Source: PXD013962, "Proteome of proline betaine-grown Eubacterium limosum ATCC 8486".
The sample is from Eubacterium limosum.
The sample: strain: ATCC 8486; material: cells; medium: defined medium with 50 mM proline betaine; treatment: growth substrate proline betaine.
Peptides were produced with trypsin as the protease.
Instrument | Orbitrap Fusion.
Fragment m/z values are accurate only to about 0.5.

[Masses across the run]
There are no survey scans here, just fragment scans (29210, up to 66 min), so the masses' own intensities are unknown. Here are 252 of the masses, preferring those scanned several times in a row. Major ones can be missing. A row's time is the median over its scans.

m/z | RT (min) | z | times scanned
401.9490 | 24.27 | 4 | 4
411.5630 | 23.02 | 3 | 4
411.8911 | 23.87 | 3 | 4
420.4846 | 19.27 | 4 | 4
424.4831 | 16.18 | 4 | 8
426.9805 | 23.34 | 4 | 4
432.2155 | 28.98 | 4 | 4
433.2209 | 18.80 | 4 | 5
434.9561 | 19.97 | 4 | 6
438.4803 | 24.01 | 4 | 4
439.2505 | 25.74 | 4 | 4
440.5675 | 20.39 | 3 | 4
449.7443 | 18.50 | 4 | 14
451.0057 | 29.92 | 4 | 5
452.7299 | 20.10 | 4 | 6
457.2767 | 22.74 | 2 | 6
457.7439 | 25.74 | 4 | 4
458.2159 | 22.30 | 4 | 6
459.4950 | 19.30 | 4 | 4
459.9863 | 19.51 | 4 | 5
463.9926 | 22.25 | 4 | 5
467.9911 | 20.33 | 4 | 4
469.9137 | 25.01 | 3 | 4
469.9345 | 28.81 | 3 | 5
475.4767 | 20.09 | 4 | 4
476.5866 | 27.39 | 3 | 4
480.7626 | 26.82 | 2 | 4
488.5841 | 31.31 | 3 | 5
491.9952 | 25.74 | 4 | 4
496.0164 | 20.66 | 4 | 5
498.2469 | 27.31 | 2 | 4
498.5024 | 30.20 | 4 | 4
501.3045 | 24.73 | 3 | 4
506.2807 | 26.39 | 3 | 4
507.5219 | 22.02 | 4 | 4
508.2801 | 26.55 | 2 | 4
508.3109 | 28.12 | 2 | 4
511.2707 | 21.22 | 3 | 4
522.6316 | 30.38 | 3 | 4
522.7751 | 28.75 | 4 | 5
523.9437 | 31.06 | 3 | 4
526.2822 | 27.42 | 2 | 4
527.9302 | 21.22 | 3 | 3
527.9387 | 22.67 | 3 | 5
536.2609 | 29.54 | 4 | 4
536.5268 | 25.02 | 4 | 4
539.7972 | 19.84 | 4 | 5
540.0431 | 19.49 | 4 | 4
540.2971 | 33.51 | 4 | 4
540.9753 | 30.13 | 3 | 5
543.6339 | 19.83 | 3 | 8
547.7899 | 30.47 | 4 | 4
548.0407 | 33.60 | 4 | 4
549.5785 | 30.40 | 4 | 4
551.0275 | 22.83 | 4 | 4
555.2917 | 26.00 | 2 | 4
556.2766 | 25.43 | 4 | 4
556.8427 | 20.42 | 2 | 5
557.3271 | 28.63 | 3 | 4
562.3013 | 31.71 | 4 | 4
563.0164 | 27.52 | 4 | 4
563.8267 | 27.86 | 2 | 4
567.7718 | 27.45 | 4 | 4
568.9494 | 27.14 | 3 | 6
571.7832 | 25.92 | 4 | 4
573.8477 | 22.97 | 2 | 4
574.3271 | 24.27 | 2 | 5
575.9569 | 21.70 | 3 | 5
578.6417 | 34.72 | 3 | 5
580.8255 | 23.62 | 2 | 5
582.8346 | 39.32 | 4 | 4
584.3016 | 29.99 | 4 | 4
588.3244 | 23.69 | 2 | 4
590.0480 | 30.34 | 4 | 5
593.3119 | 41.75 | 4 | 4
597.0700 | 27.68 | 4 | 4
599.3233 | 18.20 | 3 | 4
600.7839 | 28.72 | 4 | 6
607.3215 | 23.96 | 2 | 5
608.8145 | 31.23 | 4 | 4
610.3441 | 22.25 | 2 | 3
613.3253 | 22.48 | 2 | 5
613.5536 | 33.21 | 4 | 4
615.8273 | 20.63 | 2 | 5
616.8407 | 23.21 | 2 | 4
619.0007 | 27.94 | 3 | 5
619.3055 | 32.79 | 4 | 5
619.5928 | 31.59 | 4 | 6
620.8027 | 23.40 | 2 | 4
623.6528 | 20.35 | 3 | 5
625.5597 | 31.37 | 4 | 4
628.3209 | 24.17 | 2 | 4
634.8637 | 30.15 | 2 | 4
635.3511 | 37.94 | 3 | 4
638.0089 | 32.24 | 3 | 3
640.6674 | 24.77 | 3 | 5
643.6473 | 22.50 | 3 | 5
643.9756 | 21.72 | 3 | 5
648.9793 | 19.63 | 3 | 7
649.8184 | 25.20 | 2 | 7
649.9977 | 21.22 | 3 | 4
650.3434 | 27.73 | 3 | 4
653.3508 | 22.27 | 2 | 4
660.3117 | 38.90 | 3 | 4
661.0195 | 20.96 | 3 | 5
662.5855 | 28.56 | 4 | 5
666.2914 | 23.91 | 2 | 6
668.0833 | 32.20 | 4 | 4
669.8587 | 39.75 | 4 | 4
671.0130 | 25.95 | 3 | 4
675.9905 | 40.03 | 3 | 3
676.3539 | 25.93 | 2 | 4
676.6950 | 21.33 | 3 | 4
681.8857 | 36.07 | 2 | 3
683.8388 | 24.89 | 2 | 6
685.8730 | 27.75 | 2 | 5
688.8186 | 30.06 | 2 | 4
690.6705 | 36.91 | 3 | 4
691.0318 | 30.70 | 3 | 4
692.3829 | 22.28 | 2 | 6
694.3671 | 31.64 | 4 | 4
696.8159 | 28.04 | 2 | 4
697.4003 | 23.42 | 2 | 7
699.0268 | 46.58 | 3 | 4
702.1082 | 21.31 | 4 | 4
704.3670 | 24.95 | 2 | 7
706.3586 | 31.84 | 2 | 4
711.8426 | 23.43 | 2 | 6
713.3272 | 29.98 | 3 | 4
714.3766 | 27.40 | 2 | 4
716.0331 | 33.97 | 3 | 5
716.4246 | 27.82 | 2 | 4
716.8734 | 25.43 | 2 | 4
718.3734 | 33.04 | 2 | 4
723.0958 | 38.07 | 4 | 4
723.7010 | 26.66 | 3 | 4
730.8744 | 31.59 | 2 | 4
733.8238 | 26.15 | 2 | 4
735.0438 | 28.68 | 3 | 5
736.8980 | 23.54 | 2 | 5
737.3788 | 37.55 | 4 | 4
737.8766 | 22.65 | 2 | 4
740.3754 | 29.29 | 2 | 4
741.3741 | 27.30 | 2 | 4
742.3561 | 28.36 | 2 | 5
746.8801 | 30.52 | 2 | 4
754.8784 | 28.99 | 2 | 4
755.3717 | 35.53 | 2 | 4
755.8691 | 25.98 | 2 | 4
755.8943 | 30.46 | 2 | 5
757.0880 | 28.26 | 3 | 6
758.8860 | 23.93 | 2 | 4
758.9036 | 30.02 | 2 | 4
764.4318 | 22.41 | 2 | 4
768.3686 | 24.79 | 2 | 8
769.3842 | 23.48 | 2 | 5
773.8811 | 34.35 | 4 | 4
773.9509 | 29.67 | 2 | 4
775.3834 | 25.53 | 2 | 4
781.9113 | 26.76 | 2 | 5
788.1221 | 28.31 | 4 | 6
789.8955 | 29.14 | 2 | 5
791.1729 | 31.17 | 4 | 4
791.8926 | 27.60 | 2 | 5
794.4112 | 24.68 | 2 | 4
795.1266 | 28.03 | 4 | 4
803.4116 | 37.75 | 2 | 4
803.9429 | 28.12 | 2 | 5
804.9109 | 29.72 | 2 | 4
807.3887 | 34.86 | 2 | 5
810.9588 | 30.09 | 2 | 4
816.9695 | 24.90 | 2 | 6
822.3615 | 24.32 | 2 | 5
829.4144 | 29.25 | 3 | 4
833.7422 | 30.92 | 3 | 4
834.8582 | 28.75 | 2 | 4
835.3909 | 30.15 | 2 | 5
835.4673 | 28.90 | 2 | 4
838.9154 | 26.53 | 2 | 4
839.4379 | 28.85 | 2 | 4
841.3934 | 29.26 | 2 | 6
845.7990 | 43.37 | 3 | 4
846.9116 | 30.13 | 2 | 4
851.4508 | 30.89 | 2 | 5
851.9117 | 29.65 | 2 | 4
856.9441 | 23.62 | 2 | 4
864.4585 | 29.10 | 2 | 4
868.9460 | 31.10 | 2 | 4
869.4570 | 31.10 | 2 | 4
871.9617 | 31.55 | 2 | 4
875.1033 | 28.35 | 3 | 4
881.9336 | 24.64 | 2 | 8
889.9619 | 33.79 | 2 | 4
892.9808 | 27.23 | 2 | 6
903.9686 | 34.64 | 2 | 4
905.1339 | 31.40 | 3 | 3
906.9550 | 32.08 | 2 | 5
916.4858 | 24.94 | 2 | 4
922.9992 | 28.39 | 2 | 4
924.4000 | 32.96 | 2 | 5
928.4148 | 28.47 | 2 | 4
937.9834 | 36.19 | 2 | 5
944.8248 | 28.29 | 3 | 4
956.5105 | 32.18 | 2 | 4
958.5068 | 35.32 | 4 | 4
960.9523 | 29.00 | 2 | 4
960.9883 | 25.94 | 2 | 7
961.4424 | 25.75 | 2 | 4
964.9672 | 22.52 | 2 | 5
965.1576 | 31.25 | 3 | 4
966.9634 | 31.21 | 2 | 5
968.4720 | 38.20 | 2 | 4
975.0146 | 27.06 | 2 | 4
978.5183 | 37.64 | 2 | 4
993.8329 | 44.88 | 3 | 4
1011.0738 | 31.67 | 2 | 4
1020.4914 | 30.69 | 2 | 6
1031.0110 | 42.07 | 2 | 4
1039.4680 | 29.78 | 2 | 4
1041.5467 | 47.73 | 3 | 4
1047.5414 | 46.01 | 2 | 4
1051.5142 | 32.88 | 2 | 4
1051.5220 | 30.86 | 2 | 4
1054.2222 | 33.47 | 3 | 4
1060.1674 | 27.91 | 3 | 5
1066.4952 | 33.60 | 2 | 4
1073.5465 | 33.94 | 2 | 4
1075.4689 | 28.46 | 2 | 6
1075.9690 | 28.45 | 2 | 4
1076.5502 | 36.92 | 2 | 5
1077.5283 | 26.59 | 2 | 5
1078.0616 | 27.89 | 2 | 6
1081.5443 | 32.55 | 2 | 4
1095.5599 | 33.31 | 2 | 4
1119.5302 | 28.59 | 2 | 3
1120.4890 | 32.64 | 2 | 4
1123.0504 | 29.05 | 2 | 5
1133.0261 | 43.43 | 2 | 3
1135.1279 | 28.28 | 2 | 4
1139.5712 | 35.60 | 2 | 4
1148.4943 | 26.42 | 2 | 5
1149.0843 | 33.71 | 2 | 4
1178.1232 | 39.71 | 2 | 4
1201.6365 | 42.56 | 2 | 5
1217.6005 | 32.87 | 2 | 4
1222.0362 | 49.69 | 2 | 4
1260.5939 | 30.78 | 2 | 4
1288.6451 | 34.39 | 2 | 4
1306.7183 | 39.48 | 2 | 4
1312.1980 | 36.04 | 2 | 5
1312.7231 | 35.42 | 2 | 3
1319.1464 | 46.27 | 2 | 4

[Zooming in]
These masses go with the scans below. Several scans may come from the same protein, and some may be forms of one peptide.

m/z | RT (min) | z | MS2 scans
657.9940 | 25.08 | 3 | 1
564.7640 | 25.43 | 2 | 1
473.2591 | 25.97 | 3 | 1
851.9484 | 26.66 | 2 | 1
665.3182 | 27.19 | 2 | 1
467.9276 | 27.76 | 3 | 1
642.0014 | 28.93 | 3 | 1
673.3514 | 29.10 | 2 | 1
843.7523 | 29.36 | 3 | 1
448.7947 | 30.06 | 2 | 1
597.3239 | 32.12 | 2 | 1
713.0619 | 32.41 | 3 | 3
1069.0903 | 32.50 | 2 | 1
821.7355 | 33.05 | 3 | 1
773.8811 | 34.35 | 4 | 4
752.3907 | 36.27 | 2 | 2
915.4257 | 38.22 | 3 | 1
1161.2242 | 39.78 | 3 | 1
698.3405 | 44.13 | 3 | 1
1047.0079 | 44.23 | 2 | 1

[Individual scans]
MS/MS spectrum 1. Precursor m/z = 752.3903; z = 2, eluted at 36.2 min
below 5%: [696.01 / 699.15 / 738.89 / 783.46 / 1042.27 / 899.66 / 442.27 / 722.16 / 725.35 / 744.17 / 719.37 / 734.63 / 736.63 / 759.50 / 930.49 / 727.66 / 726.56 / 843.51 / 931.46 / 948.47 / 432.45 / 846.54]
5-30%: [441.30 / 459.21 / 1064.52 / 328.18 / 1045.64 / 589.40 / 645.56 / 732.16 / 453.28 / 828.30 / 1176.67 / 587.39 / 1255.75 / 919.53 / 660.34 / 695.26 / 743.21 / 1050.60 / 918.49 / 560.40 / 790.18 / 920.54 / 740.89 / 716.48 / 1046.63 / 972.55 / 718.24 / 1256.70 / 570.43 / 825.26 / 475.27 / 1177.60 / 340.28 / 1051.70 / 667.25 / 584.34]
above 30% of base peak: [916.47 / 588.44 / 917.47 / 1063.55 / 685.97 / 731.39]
Fragment matches: y4 (459.21); y5 (587.39); y8 (916.47); y9 (1063.55); y10 (1176.67); y11^2 (645.56); y12^2 (695.26); b3 (328.18); b4 (441.30); b5 (588.44); b9 (1045.64); b11 (1255.75); a5 (560.40); b12^2 or y12-H2O^2 (685.97); p-H2O^2 (743.21); b4+i (442.27); b5+i (589.40); b9+i (1046.63); y9+i (1064.52); y10+i (1177.60); b11+i (1256.70)
Proposed peptide: DVILFPTMKPLDD
Match confidence: firm

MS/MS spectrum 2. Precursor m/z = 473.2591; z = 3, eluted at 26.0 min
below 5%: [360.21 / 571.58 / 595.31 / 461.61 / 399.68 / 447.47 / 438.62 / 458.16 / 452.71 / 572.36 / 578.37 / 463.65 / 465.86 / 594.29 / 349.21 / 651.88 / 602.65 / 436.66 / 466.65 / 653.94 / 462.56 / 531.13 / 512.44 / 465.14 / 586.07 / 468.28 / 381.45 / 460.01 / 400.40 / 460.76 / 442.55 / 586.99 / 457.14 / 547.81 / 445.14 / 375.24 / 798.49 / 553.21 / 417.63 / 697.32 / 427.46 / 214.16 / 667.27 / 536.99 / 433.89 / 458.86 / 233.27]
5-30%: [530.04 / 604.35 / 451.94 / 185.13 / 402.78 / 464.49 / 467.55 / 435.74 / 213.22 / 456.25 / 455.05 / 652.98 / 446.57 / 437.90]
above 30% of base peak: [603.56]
Fragment matches: y6^2 (349.21); y7^2 (399.68); y9^2 (530.04); y10^2 (603.56); y10^3 (402.78); y11^2 (652.98); b2 (213.22); b3 (360.21); a2 (185.13)
Proposed peptide: LVM(ox)LFTGQHSIR
Match confidence: firm

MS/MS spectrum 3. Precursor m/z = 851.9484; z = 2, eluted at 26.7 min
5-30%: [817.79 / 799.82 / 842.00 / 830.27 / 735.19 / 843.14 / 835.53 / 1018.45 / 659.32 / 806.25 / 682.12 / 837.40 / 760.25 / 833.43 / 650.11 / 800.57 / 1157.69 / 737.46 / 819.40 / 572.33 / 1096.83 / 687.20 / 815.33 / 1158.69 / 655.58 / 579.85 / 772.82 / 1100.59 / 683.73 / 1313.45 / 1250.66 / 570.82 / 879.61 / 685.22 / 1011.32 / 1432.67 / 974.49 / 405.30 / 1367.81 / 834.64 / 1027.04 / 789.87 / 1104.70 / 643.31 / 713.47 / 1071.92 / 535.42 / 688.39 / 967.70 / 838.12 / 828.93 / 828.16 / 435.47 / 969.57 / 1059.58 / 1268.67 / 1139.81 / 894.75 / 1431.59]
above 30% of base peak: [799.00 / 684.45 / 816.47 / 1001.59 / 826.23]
Fragment matches: y4 (572.33); y5 (659.32); y8 (1001.59); y9 (1100.59); y10 (1157.69); y12 (1367.81); y13^2 (735.19); b12 (1268.67); b12-H2O (1250.66); a4 (405.30); y12^2 or b7-H2O (684.45); y10+i (1158.69)
Proposed peptide: YATPIGVIQTSHYPR
Match confidence: firm

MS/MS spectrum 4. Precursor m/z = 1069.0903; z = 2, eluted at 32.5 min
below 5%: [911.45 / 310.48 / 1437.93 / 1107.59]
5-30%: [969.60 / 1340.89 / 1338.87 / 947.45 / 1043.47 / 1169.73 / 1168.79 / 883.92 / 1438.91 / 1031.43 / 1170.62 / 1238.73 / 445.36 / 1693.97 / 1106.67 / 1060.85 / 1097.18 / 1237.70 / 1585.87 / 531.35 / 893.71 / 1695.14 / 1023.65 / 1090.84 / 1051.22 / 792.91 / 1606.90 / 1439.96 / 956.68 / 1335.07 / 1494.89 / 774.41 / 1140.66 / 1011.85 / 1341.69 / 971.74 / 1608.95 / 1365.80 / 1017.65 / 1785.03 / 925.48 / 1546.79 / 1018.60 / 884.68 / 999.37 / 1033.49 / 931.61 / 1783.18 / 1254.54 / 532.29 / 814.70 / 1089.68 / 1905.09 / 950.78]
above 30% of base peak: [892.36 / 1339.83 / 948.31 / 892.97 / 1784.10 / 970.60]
Fragment matches: y5 (531.35); y9 (969.60); y10 (1106.67); y11 (1237.70); y12 (1338.87); y13 (1437.93); y14^2 (792.91); y16^2 (892.36); b10 (1168.79); b14 (1606.90); b15 (1693.97); y10-NH3 (1089.68); a10 (1140.66); y10+i (1107.59); b15+i (1695.14)
Proposed peptide: LIQPTFVTMHPVEISPLSK
Match confidence: firm

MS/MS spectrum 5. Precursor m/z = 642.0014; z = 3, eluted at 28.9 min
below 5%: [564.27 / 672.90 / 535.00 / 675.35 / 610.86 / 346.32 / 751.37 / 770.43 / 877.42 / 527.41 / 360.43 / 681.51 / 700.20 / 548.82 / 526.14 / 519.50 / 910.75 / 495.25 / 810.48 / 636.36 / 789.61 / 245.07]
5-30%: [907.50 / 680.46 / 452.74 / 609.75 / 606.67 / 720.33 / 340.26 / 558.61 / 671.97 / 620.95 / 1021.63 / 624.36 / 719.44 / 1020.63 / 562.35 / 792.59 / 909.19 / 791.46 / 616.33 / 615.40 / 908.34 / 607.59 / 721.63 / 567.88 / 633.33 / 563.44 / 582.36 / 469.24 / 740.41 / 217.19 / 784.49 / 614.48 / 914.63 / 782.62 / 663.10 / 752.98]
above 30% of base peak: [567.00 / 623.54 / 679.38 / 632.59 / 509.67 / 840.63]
Fragment matches: y3 (469.24); y5 (679.38); y6 (792.59); y7 (907.50); y8 (1020.63); y12^2 (740.41); y14^2 (840.63); y15^3 (609.75); b6 (719.44); b8^2 (452.74); b9^2 (509.67); b10^2 (567.00); b11^2 (623.54); a2 (217.19); y5^2 or b9^3 (340.26); y11^2 or b12^2 (671.97); y5+i (680.46); y7+i (908.34)
Proposed peptide: PFVTHHNALDIPLYMR
Match confidence: firm

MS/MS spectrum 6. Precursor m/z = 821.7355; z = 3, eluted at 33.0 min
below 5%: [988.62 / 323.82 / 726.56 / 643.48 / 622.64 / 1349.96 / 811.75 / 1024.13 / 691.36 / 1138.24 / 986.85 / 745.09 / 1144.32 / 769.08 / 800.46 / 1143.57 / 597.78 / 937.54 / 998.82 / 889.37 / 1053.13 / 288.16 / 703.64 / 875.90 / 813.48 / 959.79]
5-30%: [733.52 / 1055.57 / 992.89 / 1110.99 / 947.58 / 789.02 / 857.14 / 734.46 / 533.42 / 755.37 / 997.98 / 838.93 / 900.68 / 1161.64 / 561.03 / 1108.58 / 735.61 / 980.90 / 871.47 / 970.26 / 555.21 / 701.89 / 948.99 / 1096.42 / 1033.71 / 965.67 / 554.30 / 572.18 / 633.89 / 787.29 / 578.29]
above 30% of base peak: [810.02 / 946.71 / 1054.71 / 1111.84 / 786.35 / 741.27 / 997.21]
Fragment matches: y5 (533.42); y7 (733.52); y11^2 (578.29); y14^2 (789.02); y17^2 (946.71); y18^2 (997.21); y19^2 (1054.71); y20^2 (1110.99); y20^3 (741.27); b5 (572.18); b5-H2O (554.30); b15-H2O^2 (857.14); b18-H2O^2 or b18-NH3^2 (992.89); y7+i (734.46)
Proposed peptide: EILDTDTVEYEGHDISLAAPFK
Match confidence: good

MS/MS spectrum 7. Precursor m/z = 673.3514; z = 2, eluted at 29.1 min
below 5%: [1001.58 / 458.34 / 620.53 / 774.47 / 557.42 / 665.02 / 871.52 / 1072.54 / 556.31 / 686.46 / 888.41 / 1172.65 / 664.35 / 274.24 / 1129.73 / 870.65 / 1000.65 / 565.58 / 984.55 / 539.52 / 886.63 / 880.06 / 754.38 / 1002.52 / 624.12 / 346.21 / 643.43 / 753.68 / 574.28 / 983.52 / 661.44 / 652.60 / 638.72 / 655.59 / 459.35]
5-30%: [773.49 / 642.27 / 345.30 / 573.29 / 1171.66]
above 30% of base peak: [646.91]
Fragment matches: y2 (274.24); y3 (345.30); y4 (458.34); y5 (557.42); y6 (686.46); y7 (773.49); b5 (573.29); b8 (888.41); b9 (1001.58); b10 (1072.54); b11 (1171.66); b5-NH3 (556.31); b6-H2O (642.27); b8-NH3 (871.52); p-H2O^2 (664.35); y4+i (459.35); b5+i (574.28); b6-H2O+i (643.43); y7+i (774.47); b9+i (1002.52); b11+i (1172.65)
Proposed peptide: SEENLSEVLAVR
Match confidence: firm

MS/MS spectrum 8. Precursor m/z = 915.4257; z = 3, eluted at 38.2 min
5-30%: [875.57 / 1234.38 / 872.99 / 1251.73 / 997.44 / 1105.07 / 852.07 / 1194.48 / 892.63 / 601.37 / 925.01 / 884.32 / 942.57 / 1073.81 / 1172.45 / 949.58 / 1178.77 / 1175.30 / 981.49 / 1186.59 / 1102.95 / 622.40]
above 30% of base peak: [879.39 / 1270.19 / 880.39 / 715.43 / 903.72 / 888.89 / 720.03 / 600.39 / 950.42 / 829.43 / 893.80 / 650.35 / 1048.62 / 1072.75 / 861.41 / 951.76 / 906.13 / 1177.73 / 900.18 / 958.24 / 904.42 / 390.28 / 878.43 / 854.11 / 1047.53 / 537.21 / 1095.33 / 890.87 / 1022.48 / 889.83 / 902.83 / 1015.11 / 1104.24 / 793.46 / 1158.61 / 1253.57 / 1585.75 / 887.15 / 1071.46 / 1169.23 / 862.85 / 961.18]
Fragment matches: y5 (600.39); y6 (715.43); y7 (829.43); y8 (942.57); y9 (1071.46); y10 (1158.61); y15^2 (861.41); y19^2 (1047.53); y20^2 (1104.24); y22^2 (1234.38); b4 (537.21); b5 (650.35); b9 (1022.48); b11 (1253.57); b13^2 (720.03); b14 (1585.75); b14^2 (793.46); b17^2 (958.24); b18^2 (1015.11); b19^2 (1072.75); b8-H2O (875.57); b16-H2O^2 (892.63); a5 (622.40); y3 or b3 (390.28); y21^2 or b21^2 (1177.73); y5+i (601.37)
Proposed peptide: FELFIN(deam)GAEC(cam)ANAFSELNDPIDQK isolated at M+1
Match confidence: good

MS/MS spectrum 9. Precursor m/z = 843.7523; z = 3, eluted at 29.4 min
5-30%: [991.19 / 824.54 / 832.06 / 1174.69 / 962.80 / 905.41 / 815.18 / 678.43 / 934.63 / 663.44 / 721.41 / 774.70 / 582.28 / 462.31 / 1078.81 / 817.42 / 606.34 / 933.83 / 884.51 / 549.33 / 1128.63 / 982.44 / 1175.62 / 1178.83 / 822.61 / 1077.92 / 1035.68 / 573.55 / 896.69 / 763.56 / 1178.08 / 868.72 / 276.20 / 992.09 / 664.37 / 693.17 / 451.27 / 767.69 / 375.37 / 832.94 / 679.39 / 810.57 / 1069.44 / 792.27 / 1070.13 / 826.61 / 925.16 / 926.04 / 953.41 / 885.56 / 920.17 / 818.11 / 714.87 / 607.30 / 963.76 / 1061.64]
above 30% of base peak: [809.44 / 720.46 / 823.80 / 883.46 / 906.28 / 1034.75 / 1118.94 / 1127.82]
Fragment matches: y2 (276.20); y3 (375.37); y4 (462.31); y5 (549.33); y6 (606.34); y7 (663.44); y8 (720.46); y9 (883.46); y11^2 (573.55); y13^2 (678.43); b9 (1061.64); b10 (1174.69); b12^2 (693.17); b13^2 (774.70); b14^2 (823.80); b15^2 (905.41); b17^2 (962.80); b18^2 (991.19); b19^2 (1034.75); b21^2 (1127.82); b22^2 (1178.08); b14-H2O^2 (815.18); b15-H2O^2 (896.69); b16-H2O^2 (925.16); a7 (809.44); y7+i (664.37); y8+i (721.41); y9+i (884.51); b10+i (1175.62)
Proposed peptide: IVAYC(cam)TEHSIPLYVYGGGSSVTR
Match confidence: firm

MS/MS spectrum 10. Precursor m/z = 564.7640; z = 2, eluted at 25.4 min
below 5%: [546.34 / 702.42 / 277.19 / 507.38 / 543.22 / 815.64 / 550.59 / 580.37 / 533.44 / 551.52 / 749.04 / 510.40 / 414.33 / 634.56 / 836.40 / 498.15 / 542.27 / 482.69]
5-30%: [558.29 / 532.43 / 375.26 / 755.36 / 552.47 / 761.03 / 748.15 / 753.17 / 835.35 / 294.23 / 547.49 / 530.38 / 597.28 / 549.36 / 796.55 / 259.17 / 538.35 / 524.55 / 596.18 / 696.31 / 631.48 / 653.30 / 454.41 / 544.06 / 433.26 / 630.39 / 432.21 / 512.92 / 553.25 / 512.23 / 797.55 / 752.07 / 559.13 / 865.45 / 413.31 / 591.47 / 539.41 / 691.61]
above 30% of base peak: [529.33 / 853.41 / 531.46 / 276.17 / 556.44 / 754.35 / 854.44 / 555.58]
Fragment matches: y2 (294.23); y4 (538.35); y5 (653.30); y6 (754.35); y7 (853.41); b2 (276.17); b3 (375.26); b7 (835.35); b2-NH3 (259.17); b6-H2O (702.42); p-H2O^2 (555.58); y6+i (755.36); y7+i (854.44)
Proposed peptide: FQVTDEDFK
Match confidence: firm

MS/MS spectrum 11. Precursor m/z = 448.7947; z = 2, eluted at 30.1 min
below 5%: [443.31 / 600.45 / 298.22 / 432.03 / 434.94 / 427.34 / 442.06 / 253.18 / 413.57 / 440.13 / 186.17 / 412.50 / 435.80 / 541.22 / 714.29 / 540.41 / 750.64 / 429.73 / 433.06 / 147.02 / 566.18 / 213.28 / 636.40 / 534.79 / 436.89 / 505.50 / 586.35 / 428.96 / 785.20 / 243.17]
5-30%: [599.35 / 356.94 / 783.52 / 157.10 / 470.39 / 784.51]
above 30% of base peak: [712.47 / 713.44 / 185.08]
Fragment matches: y4 (470.39); y5 (599.35); y6 (712.47); y6^2 (356.94); y7 (783.52); b2 (185.08); b3 (298.22); b4 (427.34); a2 (157.10); y5+i (600.45); y6+i (713.44); y7+i (784.51)
Proposed peptide: IALELPLK
Match confidence: firm

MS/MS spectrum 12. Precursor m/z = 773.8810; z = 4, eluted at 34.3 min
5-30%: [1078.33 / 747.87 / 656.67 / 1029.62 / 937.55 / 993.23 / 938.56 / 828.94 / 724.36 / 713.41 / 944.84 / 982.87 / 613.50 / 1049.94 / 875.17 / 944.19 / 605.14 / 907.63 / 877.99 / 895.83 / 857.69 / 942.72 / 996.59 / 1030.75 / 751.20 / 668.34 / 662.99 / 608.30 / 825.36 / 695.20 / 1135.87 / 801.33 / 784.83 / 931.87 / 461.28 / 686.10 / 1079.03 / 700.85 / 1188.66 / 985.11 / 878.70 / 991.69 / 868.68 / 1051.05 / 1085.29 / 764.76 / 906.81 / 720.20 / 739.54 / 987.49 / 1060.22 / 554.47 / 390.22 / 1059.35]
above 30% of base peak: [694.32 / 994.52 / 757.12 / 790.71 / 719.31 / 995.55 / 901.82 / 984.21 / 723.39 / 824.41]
Fragment matches: -
Proposed peptide: no reliable match

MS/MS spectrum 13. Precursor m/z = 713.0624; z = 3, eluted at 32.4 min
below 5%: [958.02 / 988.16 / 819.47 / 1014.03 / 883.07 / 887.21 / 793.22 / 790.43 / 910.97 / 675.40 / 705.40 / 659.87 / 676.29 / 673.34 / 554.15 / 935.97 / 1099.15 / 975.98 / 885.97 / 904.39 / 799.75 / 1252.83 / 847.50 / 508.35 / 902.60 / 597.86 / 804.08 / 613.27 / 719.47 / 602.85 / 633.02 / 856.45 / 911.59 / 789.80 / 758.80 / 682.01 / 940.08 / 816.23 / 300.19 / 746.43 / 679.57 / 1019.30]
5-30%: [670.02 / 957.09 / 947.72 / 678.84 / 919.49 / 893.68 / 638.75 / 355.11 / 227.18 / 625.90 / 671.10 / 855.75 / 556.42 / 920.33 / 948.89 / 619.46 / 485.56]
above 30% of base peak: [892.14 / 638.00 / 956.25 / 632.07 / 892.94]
Fragment matches: y9^2 (485.56); y10^2 (554.15); y11^2 (619.46); y12^2 (670.02); y14^2 (793.22); y16^2 (892.14); y17^2 (956.25); y17^3 (638.00); b2 (227.18); b3 (355.11); b15^2 (847.50); y16-H2O^2 (883.07)
Proposed peptide: LIQPTFVTMHPVEISPLSK
Match confidence: firm

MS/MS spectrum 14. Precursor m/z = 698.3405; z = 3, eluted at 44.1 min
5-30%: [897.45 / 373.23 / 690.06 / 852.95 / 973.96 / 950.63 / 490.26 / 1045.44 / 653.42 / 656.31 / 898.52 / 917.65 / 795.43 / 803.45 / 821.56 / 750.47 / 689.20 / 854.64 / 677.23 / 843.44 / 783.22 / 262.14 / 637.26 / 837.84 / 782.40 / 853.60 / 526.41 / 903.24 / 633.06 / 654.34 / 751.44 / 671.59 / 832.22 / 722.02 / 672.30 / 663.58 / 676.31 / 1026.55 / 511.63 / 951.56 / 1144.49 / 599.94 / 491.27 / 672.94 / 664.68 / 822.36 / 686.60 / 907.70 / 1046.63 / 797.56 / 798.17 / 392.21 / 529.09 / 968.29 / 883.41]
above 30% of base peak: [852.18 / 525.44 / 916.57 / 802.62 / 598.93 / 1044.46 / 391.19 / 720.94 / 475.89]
Fragment matches: y2 (262.14); y3 (391.19); y4 (490.26); y5 (653.42); y6 (782.40); y7 (897.45); y8 (1044.46); y11^2 (672.30); b7 (750.47); b8 (821.56); b9 (950.63); b9^2 (475.89); b10^2 (525.44); b11^2 (598.93); b12^2 (656.31); b13^2 (720.94); b14^2 (802.62); b15^2 (852.18); b16^2 (916.57); b17^2 (973.96); y3-H2O (373.23); y8-H2O (1026.55); b6 or y10^2 (637.26); y3+i (392.21); y4+i (491.27); y5+i (654.34); b7+i (751.44); y7+i (898.52); b9+i (951.56); y8+i (1045.44)
Proposed peptide: HSIGEIIAEVFDEYVEDK
Match confidence: firm

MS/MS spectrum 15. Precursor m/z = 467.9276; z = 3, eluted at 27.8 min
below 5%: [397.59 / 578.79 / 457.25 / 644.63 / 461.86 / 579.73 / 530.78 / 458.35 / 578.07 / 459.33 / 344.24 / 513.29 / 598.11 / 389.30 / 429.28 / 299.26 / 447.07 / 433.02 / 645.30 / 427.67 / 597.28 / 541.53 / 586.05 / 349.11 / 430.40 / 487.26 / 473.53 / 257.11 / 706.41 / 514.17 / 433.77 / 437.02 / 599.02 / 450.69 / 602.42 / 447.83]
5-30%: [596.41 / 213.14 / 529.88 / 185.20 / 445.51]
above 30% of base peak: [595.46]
Relative to scan 2, the neutral mass is about 15.99 Da lighter. Recurring here: scan 2's b2 and y9^2. Moved by the same mass, divided by the ion's charge: scan 2's y10^2 to 595.46.
Fragment matches: y9^2 (529.88); y10^2 (595.46); b2 (213.14); b4 (457.25); a2 (185.20)
Proposed peptide: LVMLFTGQHSIR
Match confidence: firm

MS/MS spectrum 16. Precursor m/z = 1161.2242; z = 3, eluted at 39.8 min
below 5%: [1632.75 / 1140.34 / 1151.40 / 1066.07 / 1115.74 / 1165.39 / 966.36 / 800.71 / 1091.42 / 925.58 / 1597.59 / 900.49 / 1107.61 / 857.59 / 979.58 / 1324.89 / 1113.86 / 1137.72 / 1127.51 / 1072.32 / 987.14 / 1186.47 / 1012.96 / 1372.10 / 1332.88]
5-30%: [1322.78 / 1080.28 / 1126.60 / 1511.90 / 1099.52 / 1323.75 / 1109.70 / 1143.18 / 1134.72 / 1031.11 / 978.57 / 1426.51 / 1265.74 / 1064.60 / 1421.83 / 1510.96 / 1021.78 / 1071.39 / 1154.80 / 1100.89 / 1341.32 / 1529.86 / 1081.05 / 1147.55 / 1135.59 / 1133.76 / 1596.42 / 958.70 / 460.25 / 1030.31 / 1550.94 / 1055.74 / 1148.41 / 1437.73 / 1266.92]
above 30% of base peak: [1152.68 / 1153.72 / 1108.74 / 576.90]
Fragment matches: y4 (460.25); y9 (857.59); y10 (958.70); y12 (1152.68); y12^2 (576.90); y13 (1265.74); y14 (1322.78); y15 (1421.83); y16 (1550.94); b10 (1071.39); b11 (1186.47); b15 (1632.75); b21^2 (1108.74); b26^2 (1341.32); b32^2 (1596.42); y12-H2O (1134.72); b21-H2O^2 (1099.52); b20^2 or y31^3 (1080.28); b10+i (1072.32); y12+i (1153.72); y13+i (1266.92); y14+i (1323.75)
Proposed peptide: ADGDDEAHPYDADFINALEVGLPPTGGLGIGIDR isolated at M+1
Match confidence: fair
Other candidates: ADGDDEAHPYDADFIN(deam)ALEVGLPPTGGLGIGIDR (speculative)
The extra dalton could be deamidation or an isotope peak.

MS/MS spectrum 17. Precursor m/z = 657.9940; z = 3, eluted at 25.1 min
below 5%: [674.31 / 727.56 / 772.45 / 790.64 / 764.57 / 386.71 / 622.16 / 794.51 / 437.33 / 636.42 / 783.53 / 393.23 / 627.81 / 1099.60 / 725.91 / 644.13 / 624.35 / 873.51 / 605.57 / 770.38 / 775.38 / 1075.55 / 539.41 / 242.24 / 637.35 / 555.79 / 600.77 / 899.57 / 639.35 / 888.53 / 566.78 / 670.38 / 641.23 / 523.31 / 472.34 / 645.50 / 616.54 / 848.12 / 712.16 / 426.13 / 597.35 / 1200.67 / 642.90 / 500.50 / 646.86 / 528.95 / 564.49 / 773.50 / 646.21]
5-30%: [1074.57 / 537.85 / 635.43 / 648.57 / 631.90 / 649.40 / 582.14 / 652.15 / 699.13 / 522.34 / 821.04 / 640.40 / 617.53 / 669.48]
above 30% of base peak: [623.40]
Fragment matches: y3 (393.23); y4 (522.34); y5 (635.43); y6 (772.45); y7 (873.51); y7^2 (437.33); y13^2 (794.51); b6 (770.38); b9 (1099.60); b10 (1200.67); b11^2 (669.48); b12^2 (725.91); b13^2 (790.64); b15^2 (899.57); y4+i (523.31); y5+i (636.42); y6+i (773.50)
Proposed peptide: LDRPC(cam)QLSETHLEAFR
Match confidence: firm

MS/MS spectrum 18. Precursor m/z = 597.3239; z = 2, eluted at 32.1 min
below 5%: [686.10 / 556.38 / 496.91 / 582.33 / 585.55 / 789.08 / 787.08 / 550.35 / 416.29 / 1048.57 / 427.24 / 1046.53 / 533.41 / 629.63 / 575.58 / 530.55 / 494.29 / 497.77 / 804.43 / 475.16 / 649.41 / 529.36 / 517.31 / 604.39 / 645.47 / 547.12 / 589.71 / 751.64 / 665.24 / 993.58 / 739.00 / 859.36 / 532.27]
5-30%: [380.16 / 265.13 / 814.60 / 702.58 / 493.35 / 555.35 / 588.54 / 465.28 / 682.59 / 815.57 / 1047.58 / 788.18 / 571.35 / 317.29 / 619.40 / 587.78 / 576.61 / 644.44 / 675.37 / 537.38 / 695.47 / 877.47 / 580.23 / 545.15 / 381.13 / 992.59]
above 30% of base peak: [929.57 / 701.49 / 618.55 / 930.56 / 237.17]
Fragment matches: y3 (317.29); y4 (416.29); y5 (529.36); y6 (644.44); y7 (701.49); y8 (814.60); y9 (929.57); b2 (265.13); b3 (380.16); b4 (493.35); b5 (550.35); b6 (665.24); b8 (877.47); b10 (1047.58); b5-H2O (532.27); a2 (237.17); a4 or y9^2 (465.28); p-H2O^2 (588.54); b3+i (381.13); b4+i (494.29); y6+i (645.47); y7+i (702.58); y8+i (815.57); y9+i (930.56); b10+i (1048.57)
Proposed peptide: TYDIGDIVGIK
Match confidence: firm

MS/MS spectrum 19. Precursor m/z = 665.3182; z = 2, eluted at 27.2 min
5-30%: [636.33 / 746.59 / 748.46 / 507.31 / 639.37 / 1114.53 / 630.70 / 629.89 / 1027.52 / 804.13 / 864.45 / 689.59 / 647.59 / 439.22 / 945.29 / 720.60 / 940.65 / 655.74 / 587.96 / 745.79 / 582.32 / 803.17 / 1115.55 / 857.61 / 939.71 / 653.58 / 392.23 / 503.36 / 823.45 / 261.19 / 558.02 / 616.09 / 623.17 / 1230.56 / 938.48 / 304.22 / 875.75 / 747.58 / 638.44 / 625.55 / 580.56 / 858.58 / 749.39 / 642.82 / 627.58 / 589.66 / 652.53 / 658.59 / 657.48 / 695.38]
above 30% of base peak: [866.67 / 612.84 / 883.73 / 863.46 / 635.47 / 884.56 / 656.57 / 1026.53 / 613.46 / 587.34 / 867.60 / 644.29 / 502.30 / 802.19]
Fragment matches: y4 (392.23); y5 (507.31); y6 (635.47); y7 (748.46); y8 (863.46); y9 (1026.53); y10^2 (587.34); y11 (1230.56); y11^2 (616.09); b3 (304.22); b5 (582.32); b6 (695.38); b7 (823.45); b8 (938.48); a4 (439.22); p-H2O^2 (656.57); y6+i (636.33); y7+i (749.39); y8+i (864.45); y9+i (1027.52)
Proposed peptide: VGFYDLQDSTGK
Match confidence: firm

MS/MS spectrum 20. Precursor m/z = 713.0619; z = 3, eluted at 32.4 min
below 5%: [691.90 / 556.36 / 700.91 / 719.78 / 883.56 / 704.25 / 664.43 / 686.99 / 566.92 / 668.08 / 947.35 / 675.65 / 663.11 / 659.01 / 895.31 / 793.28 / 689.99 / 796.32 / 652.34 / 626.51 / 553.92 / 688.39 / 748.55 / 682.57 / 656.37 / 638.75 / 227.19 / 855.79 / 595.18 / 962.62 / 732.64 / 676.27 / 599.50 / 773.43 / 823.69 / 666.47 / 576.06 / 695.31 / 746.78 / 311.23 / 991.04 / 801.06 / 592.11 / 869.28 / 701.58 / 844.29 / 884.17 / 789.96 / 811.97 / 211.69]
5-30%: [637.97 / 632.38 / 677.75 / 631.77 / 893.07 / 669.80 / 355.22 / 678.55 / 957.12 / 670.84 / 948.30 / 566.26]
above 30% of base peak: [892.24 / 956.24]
Same precursor as scan 13 and at about the same time. The peaks in common include scan 13's b3, y12^2, y16^2, y17^2 and y17^3.
Fragment matches: y12^2 (669.80); y16^2 (892.24); y17^2 (956.24); y17^3 (637.97); y18^3 (675.65); b3 (355.22); y17-H2O^3 (631.77)
Proposed peptide: LIQPTFVTMHPVEISPLSK
Match confidence: good

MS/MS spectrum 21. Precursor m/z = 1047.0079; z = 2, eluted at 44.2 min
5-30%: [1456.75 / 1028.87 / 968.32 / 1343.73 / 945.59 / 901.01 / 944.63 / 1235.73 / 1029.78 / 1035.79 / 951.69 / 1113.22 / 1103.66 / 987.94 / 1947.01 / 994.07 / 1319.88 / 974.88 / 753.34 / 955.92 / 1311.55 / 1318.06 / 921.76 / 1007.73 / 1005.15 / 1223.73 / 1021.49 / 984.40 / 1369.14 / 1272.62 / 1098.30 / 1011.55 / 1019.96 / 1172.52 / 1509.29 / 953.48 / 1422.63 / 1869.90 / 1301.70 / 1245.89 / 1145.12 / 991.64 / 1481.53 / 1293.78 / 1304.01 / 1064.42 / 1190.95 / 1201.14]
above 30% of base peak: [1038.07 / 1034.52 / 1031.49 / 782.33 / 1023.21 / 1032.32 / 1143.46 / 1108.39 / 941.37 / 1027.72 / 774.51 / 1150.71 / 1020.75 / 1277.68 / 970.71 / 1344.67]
Fragment matches: y6 (782.33); y9 (1143.46); y10 (1272.62); y11 (1343.73); y12 (1456.75); b12 (1311.55); b17 (1947.01); b10-H2O (1031.49); b12-H2O (1293.78); b13-H2O (1422.63); p-H2O^2 (1038.07); b10-H2O+i (1032.32)
Proposed peptide: HSIGEIIAEVFDEYVEDK
Match confidence: good

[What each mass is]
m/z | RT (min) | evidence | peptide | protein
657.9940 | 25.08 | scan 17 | LDRPC(cam)QLSETHLEAFR | FAD-binding oxidoreductase (A0AAC9W3A1)
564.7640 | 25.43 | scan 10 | FQVTDEDFK | FAD-binding oxidoreductase (A0AAC9W3A1)
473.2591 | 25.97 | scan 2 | LVM(ox)LFTGQHSIR | lysS
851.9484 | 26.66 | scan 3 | YATPIGVIQTSHYPR | FAD-binding oxidoreductase (A0AAC9W3A1)
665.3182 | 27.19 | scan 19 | VGFYDLQDSTGK | lysS
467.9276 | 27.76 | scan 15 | LVMLFTGQHSIR | lysS
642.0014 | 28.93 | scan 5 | PFVTHHNALDIPLYMR | lysS
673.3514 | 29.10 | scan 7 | SEENLSEVLAVR | lysS
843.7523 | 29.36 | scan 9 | IVAYC(cam)TEHSIPLYVYGGGSSVTR | FAD-binding oxidoreductase (A0AAC9W3A1)
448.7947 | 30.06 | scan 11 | IALELPLK | lysS
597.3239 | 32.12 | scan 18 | TYDIGDIVGIK | lysS
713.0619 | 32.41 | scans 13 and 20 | LIQPTFVTMHPVEISPLSK | lysS
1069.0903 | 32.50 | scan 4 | LIQPTFVTMHPVEISPLSK | lysS
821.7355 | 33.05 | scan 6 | EILDTDTVEYEGHDISLAAPFK | lysS
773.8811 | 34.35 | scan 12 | unassigned | -
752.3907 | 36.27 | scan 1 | DVILFPTMKPLDD | lysS
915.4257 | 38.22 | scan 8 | FELFIN(deam)GAEC(cam)ANAFSELNDPIDQK isolated at M+1 | lysS
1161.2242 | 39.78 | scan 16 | ADGDDEAHPYDADFINALEVGLPPTGGLGIGIDR isolated at M+1 (uncertain) | lysS
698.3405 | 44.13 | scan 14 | HSIGEIIAEVFDEYVEDK | lysS
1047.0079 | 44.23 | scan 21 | HSIGEIIAEVFDEYVEDK | lysS

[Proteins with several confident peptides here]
- Scans 1, 2, 4, 5, 6, 7, 8, 11, 13, 14, 15, 16, 18, 19, 20 and 21: 12 peptides of Lysine--tRNA ligase (lysS, A0AAC9QSX8). These scans cover residues 2-13, 69-80, 98-108, 205-228, 287-308, 348-384, 396-419 and 430-488 of its 488 residues.
- Scans 3, 9, 10 and 17: 4 peptides of FAD-binding oxidoreductase (B2M23_09225, A0AAC9W3A1). These scans cover residues 50-58, 71-86, 140-162 and 262-276 of its 580 residues.